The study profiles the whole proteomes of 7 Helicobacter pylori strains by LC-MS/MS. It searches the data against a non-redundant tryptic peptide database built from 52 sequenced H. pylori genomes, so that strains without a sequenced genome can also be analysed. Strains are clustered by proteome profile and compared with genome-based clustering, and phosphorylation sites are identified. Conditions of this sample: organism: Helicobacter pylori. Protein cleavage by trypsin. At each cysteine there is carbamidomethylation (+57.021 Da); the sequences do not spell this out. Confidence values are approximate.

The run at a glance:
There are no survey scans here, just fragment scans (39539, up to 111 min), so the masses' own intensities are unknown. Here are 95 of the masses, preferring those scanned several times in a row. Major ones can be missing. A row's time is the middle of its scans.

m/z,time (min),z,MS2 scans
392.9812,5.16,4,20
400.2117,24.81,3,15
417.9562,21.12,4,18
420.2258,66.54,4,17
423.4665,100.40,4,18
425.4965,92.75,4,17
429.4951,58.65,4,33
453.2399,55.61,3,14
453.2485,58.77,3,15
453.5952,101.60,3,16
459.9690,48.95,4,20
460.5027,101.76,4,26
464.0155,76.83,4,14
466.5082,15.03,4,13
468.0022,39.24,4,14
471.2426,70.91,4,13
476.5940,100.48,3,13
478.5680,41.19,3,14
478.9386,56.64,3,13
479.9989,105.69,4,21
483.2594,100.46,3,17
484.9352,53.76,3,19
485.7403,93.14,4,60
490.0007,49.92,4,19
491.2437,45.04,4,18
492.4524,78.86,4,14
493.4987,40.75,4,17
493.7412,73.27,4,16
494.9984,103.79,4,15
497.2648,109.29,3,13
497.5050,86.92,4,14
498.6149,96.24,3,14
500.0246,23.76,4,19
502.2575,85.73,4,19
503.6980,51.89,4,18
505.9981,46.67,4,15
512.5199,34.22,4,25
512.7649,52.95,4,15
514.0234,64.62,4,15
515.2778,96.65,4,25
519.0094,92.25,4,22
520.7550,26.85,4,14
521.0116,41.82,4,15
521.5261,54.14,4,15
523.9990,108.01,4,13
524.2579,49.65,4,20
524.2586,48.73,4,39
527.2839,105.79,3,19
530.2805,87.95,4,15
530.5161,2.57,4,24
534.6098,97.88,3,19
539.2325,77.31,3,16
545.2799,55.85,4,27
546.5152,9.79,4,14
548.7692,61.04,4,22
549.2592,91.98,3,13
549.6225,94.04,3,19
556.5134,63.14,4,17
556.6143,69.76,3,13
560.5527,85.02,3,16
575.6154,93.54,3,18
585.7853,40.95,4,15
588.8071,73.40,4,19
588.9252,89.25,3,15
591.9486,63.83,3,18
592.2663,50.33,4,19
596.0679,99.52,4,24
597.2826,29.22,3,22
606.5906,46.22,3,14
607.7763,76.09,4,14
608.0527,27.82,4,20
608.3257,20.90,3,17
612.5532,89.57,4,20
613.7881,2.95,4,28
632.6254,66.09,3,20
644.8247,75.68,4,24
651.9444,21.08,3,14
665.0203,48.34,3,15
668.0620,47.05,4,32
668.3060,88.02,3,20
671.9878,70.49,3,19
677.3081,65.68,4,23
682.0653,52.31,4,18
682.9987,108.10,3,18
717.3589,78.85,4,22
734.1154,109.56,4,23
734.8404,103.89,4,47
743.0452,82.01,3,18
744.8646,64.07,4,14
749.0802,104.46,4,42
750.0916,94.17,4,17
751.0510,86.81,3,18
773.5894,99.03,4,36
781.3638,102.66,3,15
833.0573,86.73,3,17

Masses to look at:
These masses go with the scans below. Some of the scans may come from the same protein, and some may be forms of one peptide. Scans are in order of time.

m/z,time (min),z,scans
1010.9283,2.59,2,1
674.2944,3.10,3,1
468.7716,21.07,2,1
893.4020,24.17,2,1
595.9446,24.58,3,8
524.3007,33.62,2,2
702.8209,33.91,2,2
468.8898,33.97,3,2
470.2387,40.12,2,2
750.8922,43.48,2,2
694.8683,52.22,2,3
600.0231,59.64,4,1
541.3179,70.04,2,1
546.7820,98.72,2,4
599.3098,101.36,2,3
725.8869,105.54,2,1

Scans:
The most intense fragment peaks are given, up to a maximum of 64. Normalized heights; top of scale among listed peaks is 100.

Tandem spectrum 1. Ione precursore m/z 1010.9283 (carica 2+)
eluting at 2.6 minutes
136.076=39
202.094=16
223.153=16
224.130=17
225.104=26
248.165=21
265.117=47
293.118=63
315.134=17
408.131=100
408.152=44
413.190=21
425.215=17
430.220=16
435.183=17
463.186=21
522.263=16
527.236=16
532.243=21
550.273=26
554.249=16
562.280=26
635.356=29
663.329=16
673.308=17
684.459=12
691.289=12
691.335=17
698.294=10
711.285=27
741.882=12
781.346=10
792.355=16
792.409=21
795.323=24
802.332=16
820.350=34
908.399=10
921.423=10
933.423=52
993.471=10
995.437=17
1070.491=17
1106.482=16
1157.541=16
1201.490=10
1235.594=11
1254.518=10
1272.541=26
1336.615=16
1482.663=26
Annotated peaks: immonium Y (136.076), y2 (248.165), a2 (265.117), b2 (293.118), b3 (408.131), int(PIDS) (413.190), y9-NH3++ (527.236), y5 (562.280), int(PIDSHL) (663.329), y6-H2O (673.308), y6 (691.335), y13++ (741.882), y7-H2O (802.332), y7 (820.350), y8 (933.423), y9 (1070.491), y10 (1157.541), b10 (1201.490), y11-H2O (1254.518), y11 (1272.541), y13 (1482.663)
Peptide call: YEDMPIDSHLEEGQETK (almost certain)
From: Replicative DNA helicase DnaB (dnaB, O25916)

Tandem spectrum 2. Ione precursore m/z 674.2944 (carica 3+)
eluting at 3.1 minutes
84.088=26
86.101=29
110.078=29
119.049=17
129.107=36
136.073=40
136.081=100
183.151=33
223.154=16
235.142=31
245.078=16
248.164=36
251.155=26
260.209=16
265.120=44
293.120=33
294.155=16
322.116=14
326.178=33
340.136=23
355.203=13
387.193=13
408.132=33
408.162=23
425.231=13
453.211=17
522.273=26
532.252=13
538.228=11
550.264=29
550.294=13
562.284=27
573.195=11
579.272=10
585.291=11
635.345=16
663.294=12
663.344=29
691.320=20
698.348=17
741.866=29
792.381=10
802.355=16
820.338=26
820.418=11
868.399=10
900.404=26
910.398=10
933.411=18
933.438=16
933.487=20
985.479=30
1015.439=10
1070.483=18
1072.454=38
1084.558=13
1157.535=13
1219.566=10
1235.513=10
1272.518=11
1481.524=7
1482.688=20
Same neutral mass as scan 1, in a different charge state. Recurring here: that scan's y6, y7, y8, y9, y10, y11, y13 and y13++.
Annotated peaks: immonium Y (136.073), y2 (248.164), a2 (265.120), b2 (293.120), b3 (408.132), int(IDSH) (453.211), int(PIDSH) (550.264), y5 (562.284), y10++ (579.272), int(PIDSHL) (663.344), y6 (691.320), y13++ (741.866), y7-H2O (802.355), y7 (820.338), y8 (933.438), y9 (1070.483), y10 (1157.535), y11 (1272.518), y13 (1482.688)
Peptide call: YEDMPIDSHLEEGQETK (almost certain)
From: Replicative DNA helicase DnaB (dnaB, O25916)

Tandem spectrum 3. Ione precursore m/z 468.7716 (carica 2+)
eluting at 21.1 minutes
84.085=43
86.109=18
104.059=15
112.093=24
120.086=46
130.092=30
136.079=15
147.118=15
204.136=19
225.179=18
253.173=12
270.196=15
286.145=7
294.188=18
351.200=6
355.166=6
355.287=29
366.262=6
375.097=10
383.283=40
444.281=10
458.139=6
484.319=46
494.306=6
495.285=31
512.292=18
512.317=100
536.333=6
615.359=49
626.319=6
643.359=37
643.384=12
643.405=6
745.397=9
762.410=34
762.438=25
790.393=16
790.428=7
Annotated peaks: y1-NH3 (130.092), y1 (147.118), b2-NH3 (253.173), b2 (270.196), y2 (294.188), a3 (355.287), b3-NH3 (366.262), b3 (383.283), b4-H2O (494.306), b4-NH3 (495.285), b4 (512.317), b5-NH3 (626.319), b5 (643.359), y6-H2O (762.410), a6 (762.438), b6 (790.428)
Peptide call: RLLEMFK (almost certain)
From: Glycine--tRNA ligase alpha subunit (glyQ, A0A7K1P069)

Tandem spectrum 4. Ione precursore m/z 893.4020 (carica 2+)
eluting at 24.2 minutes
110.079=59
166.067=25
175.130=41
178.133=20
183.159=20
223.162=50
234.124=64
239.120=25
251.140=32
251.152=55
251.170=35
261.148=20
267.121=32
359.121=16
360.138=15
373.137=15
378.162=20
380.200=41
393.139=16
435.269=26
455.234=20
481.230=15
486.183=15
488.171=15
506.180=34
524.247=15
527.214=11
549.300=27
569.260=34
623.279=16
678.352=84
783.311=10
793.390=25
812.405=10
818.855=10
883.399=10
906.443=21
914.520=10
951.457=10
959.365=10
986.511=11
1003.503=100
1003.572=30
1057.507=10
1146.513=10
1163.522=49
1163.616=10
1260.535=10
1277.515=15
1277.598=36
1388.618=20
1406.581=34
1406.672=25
Annotated peaks: a2 (223.162), b2 (251.152), int(DEN) (359.121), int(EEN) (373.137), b3 (380.200), y3 (435.269), y4 (549.300), int(PIDEN) (569.260), b5 (623.279), y5 (678.352), b6 (783.311), y6 (793.390), y7 (906.443), y8-NH3 (986.511), y8 (1003.503), y9-NH3 (1146.513), y9 (1163.522), y10-NH3 (1260.535), y10 (1277.598), y11-H2O (1388.618), y11 (1406.672)
Peptide call: LHEENCPIDENFIR (almost certain)
From: a variant or close relative of Replicative DNA helicase DnaB (dnaB, O25916)

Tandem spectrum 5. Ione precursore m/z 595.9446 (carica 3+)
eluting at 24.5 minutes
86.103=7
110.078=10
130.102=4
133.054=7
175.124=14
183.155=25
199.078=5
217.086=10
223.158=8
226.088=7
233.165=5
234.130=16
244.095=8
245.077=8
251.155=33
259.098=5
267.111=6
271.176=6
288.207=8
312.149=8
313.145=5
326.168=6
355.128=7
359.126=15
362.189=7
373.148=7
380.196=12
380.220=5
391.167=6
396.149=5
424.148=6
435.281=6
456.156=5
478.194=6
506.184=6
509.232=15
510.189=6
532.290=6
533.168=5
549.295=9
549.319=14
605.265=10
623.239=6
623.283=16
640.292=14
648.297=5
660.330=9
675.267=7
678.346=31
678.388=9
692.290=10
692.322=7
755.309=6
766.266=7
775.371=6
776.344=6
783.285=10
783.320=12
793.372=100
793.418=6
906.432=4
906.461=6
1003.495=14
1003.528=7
The same neutral mass as scan 4, at another charge and at about the same time. Shared peaks include that scan's b2, b3, b5, b6, y5, y6 and y7.
Annotated peaks: y1 (175.124), int(DE-CO) (217.086), a2 (223.158), int(EN-H2O) (226.088), int(EN) (244.095), int(DE) (245.077), b2 (251.155), int(EE) (259.098), int(HE) (267.111), y2-NH3 (271.176), y2 (288.207), b5++ (312.149), int(PID) (326.168), int(DEN) (359.126), b3-H2O (362.189), int(ENF-H2O) (373.148), b3 (380.196), int(ENF) (391.167), int(HEE) (396.149), y3 (435.281), b4 (509.232), y4-NH3 (532.290), int(EENC) (533.168), y4 (549.319), b5-H2O (605.265), b5 (623.283), y5-H2O (660.330), y5 (678.346), b6-NH3 (766.266), y6-H2O (775.371), y6-NH3 (776.344), b6 (783.320), y6 (793.372), y7 (906.461), y8 (1003.528)
Peptide call: LHEENCPIDENFIR (almost certain)
From: a variant or close relative of Replicative DNA helicase DnaB (dnaB, O25916)

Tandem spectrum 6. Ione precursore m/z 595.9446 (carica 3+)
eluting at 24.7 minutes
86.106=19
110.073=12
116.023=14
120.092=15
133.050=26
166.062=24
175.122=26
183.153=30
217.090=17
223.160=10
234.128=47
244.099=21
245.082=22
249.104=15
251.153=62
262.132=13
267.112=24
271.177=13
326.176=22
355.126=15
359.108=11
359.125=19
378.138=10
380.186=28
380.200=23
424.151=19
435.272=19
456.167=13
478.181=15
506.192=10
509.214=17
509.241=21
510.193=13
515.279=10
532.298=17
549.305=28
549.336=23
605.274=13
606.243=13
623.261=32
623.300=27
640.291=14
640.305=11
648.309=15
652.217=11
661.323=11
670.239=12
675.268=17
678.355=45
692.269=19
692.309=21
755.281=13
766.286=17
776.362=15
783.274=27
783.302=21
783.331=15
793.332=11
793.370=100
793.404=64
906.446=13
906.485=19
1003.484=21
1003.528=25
Same precursor as scan 5 and at about the same time. Shared peaks include that scan's b4, b6, y1, y3, y4, y5, y6 and y8.
Annotated peaks: immonium H (110.073), y1 (175.122), a2 (223.160), b2 (251.153), int(HE) (267.112), y2-NH3 (271.177), int(PID) (326.176), int(DEN) (359.125), b3 (380.186), y3 (435.272), int(DENF) (506.192), b4 (509.241), int(HEEN) (510.193), y4-NH3 (532.298), y4 (549.305), b5-H2O (605.274), b5-NH3 (606.243), b5 (623.261), y5-NH3 (661.323), y5 (678.355), b6-NH3 (766.286), y6-NH3 (776.362), b6 (783.302), y6 (793.370), y7 (906.485), y8 (1003.528)
Peptide call: LHEENCPIDENFIR (almost certain)
From: a variant or close relative of Replicative DNA helicase DnaB (dnaB, O25916)

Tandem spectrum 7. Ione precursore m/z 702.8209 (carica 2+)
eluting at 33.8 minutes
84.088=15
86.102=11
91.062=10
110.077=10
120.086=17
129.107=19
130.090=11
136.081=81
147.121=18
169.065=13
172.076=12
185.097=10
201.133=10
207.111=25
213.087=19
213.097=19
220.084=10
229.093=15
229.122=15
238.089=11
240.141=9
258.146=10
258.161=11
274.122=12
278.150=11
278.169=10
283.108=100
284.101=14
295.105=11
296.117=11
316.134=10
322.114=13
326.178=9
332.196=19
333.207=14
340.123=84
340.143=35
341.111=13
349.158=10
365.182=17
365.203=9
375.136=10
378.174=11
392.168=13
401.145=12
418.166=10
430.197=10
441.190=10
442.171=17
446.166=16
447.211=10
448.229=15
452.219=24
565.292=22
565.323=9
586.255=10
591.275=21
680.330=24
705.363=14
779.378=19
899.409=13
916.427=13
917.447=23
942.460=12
Annotated peaks: y1-NH3 (130.090), a2 (207.111), y2 (278.150), b3 (349.158), y3 (365.182), b4-NH3 (446.166), y4 (452.219), y5 (565.292), y6 (680.330), y7 (779.378), y8 (942.460)
Peptide call: YANNYVDLSSMK (almost certain)
From: Lipoprotein (HGK51_00405, A0ABD7CBN2)

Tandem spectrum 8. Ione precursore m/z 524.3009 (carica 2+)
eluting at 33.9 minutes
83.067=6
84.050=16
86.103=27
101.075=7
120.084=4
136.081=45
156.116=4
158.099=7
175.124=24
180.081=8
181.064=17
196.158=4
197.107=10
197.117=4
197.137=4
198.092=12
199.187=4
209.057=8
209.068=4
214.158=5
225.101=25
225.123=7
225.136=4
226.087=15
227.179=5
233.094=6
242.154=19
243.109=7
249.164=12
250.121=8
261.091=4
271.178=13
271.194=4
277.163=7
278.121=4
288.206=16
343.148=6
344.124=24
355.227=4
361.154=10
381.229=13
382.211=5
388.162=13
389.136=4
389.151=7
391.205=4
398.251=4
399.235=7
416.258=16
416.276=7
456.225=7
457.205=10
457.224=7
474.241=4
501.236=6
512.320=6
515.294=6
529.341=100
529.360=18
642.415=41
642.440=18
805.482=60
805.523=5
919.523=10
Annotated peaks: y1 (175.124), int(LQ-CO) (214.158), b2-H2O (225.101), b2-NH3 (226.087), int(IL) (227.179), int(LQ) (242.154), b2 (243.109), y2-NH3 (271.178), y2 (288.206), int(ILQ) (355.227), b3-H2O (388.162), b3-NH3 (389.151), y3-H2O (398.251), y3-NH3 (399.235), y3 (416.258), b4-H2O (501.236), y4-NH3 (512.320), parent-H2O++ (515.294), y4 (529.341), y5 (642.440), y6 (805.482), y7 (919.523)
Peptide call: QNYILQIR (almost certain)
From: Glycine--tRNA ligase alpha subunit (glyQ, A0A7K1P069)

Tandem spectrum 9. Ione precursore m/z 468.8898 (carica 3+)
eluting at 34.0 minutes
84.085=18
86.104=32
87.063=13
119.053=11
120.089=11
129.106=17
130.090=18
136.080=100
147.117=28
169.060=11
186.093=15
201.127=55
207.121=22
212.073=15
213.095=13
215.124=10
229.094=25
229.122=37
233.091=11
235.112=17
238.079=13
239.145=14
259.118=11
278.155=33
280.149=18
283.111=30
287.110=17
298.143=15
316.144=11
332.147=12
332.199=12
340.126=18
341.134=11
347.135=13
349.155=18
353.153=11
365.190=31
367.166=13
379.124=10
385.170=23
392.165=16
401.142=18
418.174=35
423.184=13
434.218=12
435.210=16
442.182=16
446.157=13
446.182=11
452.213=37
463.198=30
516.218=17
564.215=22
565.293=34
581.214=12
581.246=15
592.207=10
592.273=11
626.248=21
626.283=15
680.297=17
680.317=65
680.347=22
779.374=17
Same neutral mass as scan 7, in a different charge state and at about the same time. Shared peaks include scan 7's b3, y2, y3, y4, y5, y6 and y7.
Annotated peaks: y1-H2O (129.106), y1-NH3 (130.090), a1 (136.080), y1 (147.117), a2 (207.121), b2 (235.112), y2 (278.155), y6-NH3++ (332.147), b3 (349.155), y3 (365.190), y4-H2O (434.218), y4-NH3 (435.210), b4-NH3 (446.157), y4 (452.213), b4 (463.198), y5 (565.293), b5 (626.248), y6 (680.317), y7 (779.374)
Peptide call: YANNYVDLSSMK (almost certain)
From: Lipoprotein (HGK51_00405, A0ABD7CBN2)

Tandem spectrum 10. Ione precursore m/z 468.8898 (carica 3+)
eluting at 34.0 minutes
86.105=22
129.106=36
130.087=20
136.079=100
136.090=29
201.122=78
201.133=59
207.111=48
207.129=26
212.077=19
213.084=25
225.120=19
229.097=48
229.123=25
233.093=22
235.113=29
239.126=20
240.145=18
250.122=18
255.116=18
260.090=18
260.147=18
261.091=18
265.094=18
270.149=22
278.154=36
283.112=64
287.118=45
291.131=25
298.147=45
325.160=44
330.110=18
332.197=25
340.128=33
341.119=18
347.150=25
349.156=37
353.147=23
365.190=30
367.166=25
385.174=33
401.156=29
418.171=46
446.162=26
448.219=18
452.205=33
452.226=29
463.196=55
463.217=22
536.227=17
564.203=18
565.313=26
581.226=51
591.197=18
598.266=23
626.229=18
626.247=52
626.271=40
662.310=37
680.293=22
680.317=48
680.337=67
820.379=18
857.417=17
The same precursor as scan 9 and at about the same time. Shared peaks include scan 9's b2, b3, b4, b5, y2 and y3.
Annotated peaks: y1-H2O (129.106), y1-NH3 (130.087), a1 (136.079), a2 (207.111), b2 (235.113), y2-H2O (260.147), y2 (278.154), b3 (349.156), y3 (365.190), b4-NH3 (446.162), y4 (452.226), b4 (463.196), parent-NH3+++ (463.217), y5 (565.313), a5 (598.266), b5 (626.247), y6-H2O (662.310), y6 (680.337)
Peptide call: YANNYVDLSSMK (almost certain)
From: Lipoprotein (HGK51_00405, A0ABD7CBN2)

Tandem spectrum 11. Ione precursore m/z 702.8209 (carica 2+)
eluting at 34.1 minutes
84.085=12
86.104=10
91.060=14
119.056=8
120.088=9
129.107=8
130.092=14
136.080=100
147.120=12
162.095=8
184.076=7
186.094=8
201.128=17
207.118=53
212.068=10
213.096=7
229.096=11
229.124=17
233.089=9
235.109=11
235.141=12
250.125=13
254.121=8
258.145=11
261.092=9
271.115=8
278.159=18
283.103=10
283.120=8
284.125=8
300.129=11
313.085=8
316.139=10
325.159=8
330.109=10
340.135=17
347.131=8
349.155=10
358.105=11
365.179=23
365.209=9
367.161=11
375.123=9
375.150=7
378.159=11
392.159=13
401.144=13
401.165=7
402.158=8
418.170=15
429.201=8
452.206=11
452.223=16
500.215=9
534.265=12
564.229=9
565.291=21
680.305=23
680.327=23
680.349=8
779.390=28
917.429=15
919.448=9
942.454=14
Same precursor as scan 7 and at about the same time. Recurring here: that scan's b3, y3, y4, y5, y6, y7 and y8.
Annotated peaks: a1 (136.080), a2 (207.118), b2 (235.109), y2 (278.159), int(ANN) (300.129), b3 (349.155), y3 (365.179), int(YVD) (378.159), int(NNY) (392.159), y4 (452.223), y5 (565.291), y6 (680.327), y7 (779.390), y8 (942.454)
Peptide call: YANNYVDLSSMK (almost certain)
From: Lipoprotein (HGK51_00405, A0ABD7CBN2)

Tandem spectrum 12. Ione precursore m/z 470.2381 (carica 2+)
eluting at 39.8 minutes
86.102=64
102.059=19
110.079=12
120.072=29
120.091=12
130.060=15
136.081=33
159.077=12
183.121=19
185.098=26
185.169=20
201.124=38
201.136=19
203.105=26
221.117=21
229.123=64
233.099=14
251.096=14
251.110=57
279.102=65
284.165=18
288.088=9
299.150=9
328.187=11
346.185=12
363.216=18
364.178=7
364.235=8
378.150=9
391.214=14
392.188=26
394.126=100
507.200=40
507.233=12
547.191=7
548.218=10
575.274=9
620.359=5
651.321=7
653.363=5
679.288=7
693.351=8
Annotated peaks: y1-H2O (102.059), a2 (201.124), y2-H2O (203.105), y2 (221.117), b2 (229.123), int(DLV) (328.187), a3 (364.178), b3 (392.188), int(DYD) (394.126), b4 (507.200), y6-H2O (693.351)
Peptide call: IDYDLVTT (almost certain)
From: a variant or close relative of Replicative DNA helicase DnaB (dnaB, O25916)

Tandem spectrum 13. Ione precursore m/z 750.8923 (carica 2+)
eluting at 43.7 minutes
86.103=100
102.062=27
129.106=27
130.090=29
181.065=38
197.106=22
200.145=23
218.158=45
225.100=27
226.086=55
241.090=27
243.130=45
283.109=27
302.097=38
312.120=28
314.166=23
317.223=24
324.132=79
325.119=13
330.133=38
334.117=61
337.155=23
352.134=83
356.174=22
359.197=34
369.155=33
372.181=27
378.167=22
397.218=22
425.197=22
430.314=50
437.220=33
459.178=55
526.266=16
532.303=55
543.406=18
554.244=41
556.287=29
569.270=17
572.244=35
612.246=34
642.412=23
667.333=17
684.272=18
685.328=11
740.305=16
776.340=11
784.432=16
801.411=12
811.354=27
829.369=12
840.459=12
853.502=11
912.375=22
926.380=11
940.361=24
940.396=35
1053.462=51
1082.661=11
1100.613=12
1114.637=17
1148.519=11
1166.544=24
Annotated peaks: y1-H2O (129.106), y1-NH3 (130.090), y2-H2O (200.145), y2 (218.158), b2-H2O (225.100), b2-NH3 (226.086), b3-NH3 (283.109), int(EEA-H2O) (312.120), y3 (317.223), int(EEA) (330.133), b4-H2O (369.155), int(IEE) (372.181), y4 (430.314), int(EEAE) (459.178), y5 (543.406), b6-NH3 (612.246), b7-H2O (740.305), b8-H2O (811.354), b8 (829.369), b9-H2O (940.396), b10-H2O (1053.462), y10 (1114.637), b11-H2O (1166.544)
Peptide call: QNGSIEEAEIIVAK (highly likely)
From: Replicative DNA helicase DnaB (dnaB, O25916)

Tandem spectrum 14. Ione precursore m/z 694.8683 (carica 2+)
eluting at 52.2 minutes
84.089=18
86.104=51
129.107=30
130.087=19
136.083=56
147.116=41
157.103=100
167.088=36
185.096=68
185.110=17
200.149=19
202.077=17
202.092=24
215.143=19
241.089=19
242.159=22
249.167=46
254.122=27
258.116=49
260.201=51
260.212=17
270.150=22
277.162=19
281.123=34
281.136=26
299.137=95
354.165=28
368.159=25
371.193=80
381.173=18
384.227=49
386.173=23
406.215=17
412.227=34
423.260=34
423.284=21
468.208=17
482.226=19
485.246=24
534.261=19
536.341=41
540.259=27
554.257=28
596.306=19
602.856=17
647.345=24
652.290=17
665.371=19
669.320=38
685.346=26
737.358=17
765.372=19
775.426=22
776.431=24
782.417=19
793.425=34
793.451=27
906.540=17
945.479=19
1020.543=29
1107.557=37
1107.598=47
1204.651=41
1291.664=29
Annotated peaks: y1-NH3 (130.087), y1 (147.116), a2 (157.103), b2-H2O (167.088), b2 (185.096), y2 (260.201), int(PSN-H2O) (281.123), int(PSN) (299.137), int(IQE) (371.193), int(SPSN) (386.173), y3 (423.260), int(QELY) (534.261), y4 (536.341), b6 (596.306), y10++ (602.856), y5 (665.371), int(PSNIQE) (669.320), y6-H2O (775.426), y6-NH3 (776.431), y6 (793.451), y7 (906.540), y8 (1020.543), y9 (1107.598), y10 (1204.651), y11 (1291.664)
Peptide call: PSPSNIQELYLK (almost certain)
From: Glycine--tRNA ligase alpha subunit (glyQ, A0A7K1P069)

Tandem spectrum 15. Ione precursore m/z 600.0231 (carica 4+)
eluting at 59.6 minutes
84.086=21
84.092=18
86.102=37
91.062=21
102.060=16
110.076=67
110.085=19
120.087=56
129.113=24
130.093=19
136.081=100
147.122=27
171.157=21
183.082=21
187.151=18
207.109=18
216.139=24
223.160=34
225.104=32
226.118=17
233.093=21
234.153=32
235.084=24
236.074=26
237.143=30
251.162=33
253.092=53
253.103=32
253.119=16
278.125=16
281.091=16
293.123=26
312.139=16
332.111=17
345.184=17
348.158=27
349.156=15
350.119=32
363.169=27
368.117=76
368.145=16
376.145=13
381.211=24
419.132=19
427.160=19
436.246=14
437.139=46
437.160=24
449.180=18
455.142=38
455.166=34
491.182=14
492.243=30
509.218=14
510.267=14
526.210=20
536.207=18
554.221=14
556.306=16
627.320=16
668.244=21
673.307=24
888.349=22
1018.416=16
Annotated peaks: y2-H2O (216.139), a2 (225.104), y2 (234.153), b2-H2O (235.084), b2 (253.092), b3-H2O (350.119), int(YAQ) (363.169), b3 (368.117), y3 (381.211), a4 (427.160), b4-H2O (437.139), b4 (455.142), y4-H2O (492.243), y4 (510.267), b5-H2O (536.207), b5 (554.221), b6 (668.244), y5 (673.307), y8 (1018.416)
Peptide call: DHDSVNYAQVHLESEYEFSK (almost certain)
From: Glycine--tRNA ligase alpha subunit (glyQ, A0A7K1P069)

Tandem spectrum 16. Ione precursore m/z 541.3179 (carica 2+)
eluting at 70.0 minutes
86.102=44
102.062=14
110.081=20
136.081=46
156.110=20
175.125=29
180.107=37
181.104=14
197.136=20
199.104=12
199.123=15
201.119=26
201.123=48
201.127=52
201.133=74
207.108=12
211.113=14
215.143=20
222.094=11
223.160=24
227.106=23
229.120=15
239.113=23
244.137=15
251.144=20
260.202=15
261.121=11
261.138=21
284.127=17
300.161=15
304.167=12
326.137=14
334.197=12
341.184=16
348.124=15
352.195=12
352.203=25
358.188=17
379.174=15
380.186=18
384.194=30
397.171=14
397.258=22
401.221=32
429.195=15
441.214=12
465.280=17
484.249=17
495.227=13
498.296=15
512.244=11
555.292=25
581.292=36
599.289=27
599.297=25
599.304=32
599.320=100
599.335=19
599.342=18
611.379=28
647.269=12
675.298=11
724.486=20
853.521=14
Annotated peaks: a2 (201.123), b2-H2O (211.113), b2 (229.120), y2 (260.202), y3 (397.258), y4 (498.296), y5 (611.379), y6 (724.486), y7 (853.521)
Peptide call: DIELLTHLK (highly likely)
From: Lipoprotein (HGK51_00405, A0ABD7CBN2)

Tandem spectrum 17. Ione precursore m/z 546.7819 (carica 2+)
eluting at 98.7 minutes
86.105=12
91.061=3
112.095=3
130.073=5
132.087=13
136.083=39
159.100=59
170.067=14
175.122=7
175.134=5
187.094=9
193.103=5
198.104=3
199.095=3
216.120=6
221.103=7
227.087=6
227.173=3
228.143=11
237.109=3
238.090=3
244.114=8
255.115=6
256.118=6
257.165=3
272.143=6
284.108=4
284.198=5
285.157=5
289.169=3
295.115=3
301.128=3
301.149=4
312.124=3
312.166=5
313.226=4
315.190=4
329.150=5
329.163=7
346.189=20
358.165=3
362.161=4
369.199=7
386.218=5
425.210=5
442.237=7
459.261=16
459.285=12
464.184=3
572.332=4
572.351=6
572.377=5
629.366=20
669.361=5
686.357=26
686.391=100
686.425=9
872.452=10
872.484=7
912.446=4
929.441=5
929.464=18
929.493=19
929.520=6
Annotated peaks: y1 (175.122), a2 (193.103), y2-NH3 (272.143), int(GLL) (284.198), int(LGN) (285.157), y2 (289.169), int(GWG) (301.128), y6++ (315.190), y3-NH3 (329.163), y3 (346.189), y4-NH3 (442.237), y4 (459.261), b4 (464.184), y5 (572.351), y6 (629.366), y7-NH3 (669.361), y7 (686.391), y8 (872.484), y9-NH3 (912.446), y9 (929.493)
Peptide call: YGWGGLLGNR (almost certain)
From: Lipoprotein (HGK51_00405, A0ABD7CBN2)

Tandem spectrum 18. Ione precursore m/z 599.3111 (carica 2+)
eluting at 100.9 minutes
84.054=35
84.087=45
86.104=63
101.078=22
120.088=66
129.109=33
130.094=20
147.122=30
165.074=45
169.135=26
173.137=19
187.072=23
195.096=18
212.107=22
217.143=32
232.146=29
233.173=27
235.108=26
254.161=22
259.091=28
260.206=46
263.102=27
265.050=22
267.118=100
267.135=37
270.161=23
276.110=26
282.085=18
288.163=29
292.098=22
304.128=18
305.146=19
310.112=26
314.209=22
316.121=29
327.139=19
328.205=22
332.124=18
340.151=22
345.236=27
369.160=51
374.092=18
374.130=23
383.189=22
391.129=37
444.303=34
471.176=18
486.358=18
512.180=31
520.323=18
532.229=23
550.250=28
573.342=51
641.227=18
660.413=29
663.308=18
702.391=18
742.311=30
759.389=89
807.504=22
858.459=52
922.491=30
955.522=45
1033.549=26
Annotated peaks: b2-CH4SO (212.107), y2 (260.206), b2 (276.110), b3-NH3 (374.092), b3 (391.129), y4 (486.358), y6 (660.413), y7 (807.504), y8 (922.491), y9-NH3 (1033.549)
Peptide call: M(+15.99)QDFSSLLLK (highly likely)
From: Glycine--tRNA ligase alpha subunit (glyQ, A0A7K1P069)

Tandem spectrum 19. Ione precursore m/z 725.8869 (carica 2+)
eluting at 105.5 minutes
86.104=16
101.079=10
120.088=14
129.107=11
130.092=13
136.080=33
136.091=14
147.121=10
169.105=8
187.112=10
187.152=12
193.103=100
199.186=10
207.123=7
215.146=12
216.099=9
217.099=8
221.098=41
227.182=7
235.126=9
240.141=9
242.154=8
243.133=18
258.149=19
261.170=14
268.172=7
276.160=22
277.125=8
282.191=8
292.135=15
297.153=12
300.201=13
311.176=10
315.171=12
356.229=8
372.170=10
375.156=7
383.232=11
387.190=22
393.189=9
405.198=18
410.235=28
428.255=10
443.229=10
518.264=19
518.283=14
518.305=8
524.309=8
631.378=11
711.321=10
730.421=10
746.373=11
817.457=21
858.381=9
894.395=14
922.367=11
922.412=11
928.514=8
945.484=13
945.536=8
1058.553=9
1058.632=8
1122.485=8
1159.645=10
Annotated peaks: y1-H2O (129.107), y1-NH3 (130.092), immonium Y (136.080), a2 (193.103), b2 (221.098), y2-H2O (258.149), y2 (276.160), b3 (292.135), int(SVI) (300.201), int(QSV) (315.171), b4-H2O (375.156), y3-H2O (387.190), b4 (393.189), y3 (405.198), int(LQSV) (428.255), y4 (518.283), y5 (631.378), y6 (730.421), y7 (817.457), y8-NH3 (928.514), y8 (945.536), y9 (1058.632), y10 (1159.645)
Peptide call: GYATLQSVILEEK (almost certain)
From: Lipoprotein (HGK51_00405, A0ABD7CBN2)

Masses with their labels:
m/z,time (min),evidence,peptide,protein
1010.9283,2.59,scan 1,YEDMPIDSHLEEGQETK,dnaB
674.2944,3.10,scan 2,YEDMPIDSHLEEGQETK,dnaB
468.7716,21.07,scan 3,RLLEMFK,glyQ
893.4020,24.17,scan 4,LHEENCPIDENFIR,a variant or close relative of dnaB
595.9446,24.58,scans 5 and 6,LHEENCPIDENFIR,a variant or close relative of dnaB
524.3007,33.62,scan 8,QNYILQIR,glyQ
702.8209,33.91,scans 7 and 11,YANNYVDLSSMK,Lipoprotein (A0ABD7CBN2)
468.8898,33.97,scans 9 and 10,YANNYVDLSSMK,Lipoprotein (A0ABD7CBN2)
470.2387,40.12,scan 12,IDYDLVTT,a variant or close relative of dnaB
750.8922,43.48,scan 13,QNGSIEEAEIIVAK,dnaB
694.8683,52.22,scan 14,PSPSNIQELYLK,glyQ
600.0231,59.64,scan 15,DHDSVNYAQVHLESEYEFSK,glyQ
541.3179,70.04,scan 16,DIELLTHLK,Lipoprotein (A0ABD7CBN2)
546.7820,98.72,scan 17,YGWGGLLGNR,Lipoprotein (A0ABD7CBN2)
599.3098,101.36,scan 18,M(+15.99)QDFSSLLLK,glyQ
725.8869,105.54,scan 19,GYATLQSVILEEK,Lipoprotein (A0ABD7CBN2)

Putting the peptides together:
- Scans 1, 2, 4, 5, 6, 12 and 13: 4 peptides of Replicative DNA helicase DnaB (dnaB, O25916) or of its close relatives.
- Scans 3, 8, 14, 15 and 18: 5 peptides of Glycine--tRNA ligase alpha subunit (glyQ, A0A7K1P069). These scans cover residues 1-10, 84-95, 184-203, 213-219 and 263-270 of its 298 residues.
- Scans 7, 9, 10, 11, 16, 17 and 19: 4 peptides of Lipoprotein (HGK51_00405, A0ABD7CBN2). These scans cover residues 200-208, 266-278, 304-313 and 340-351 of its 457 residues.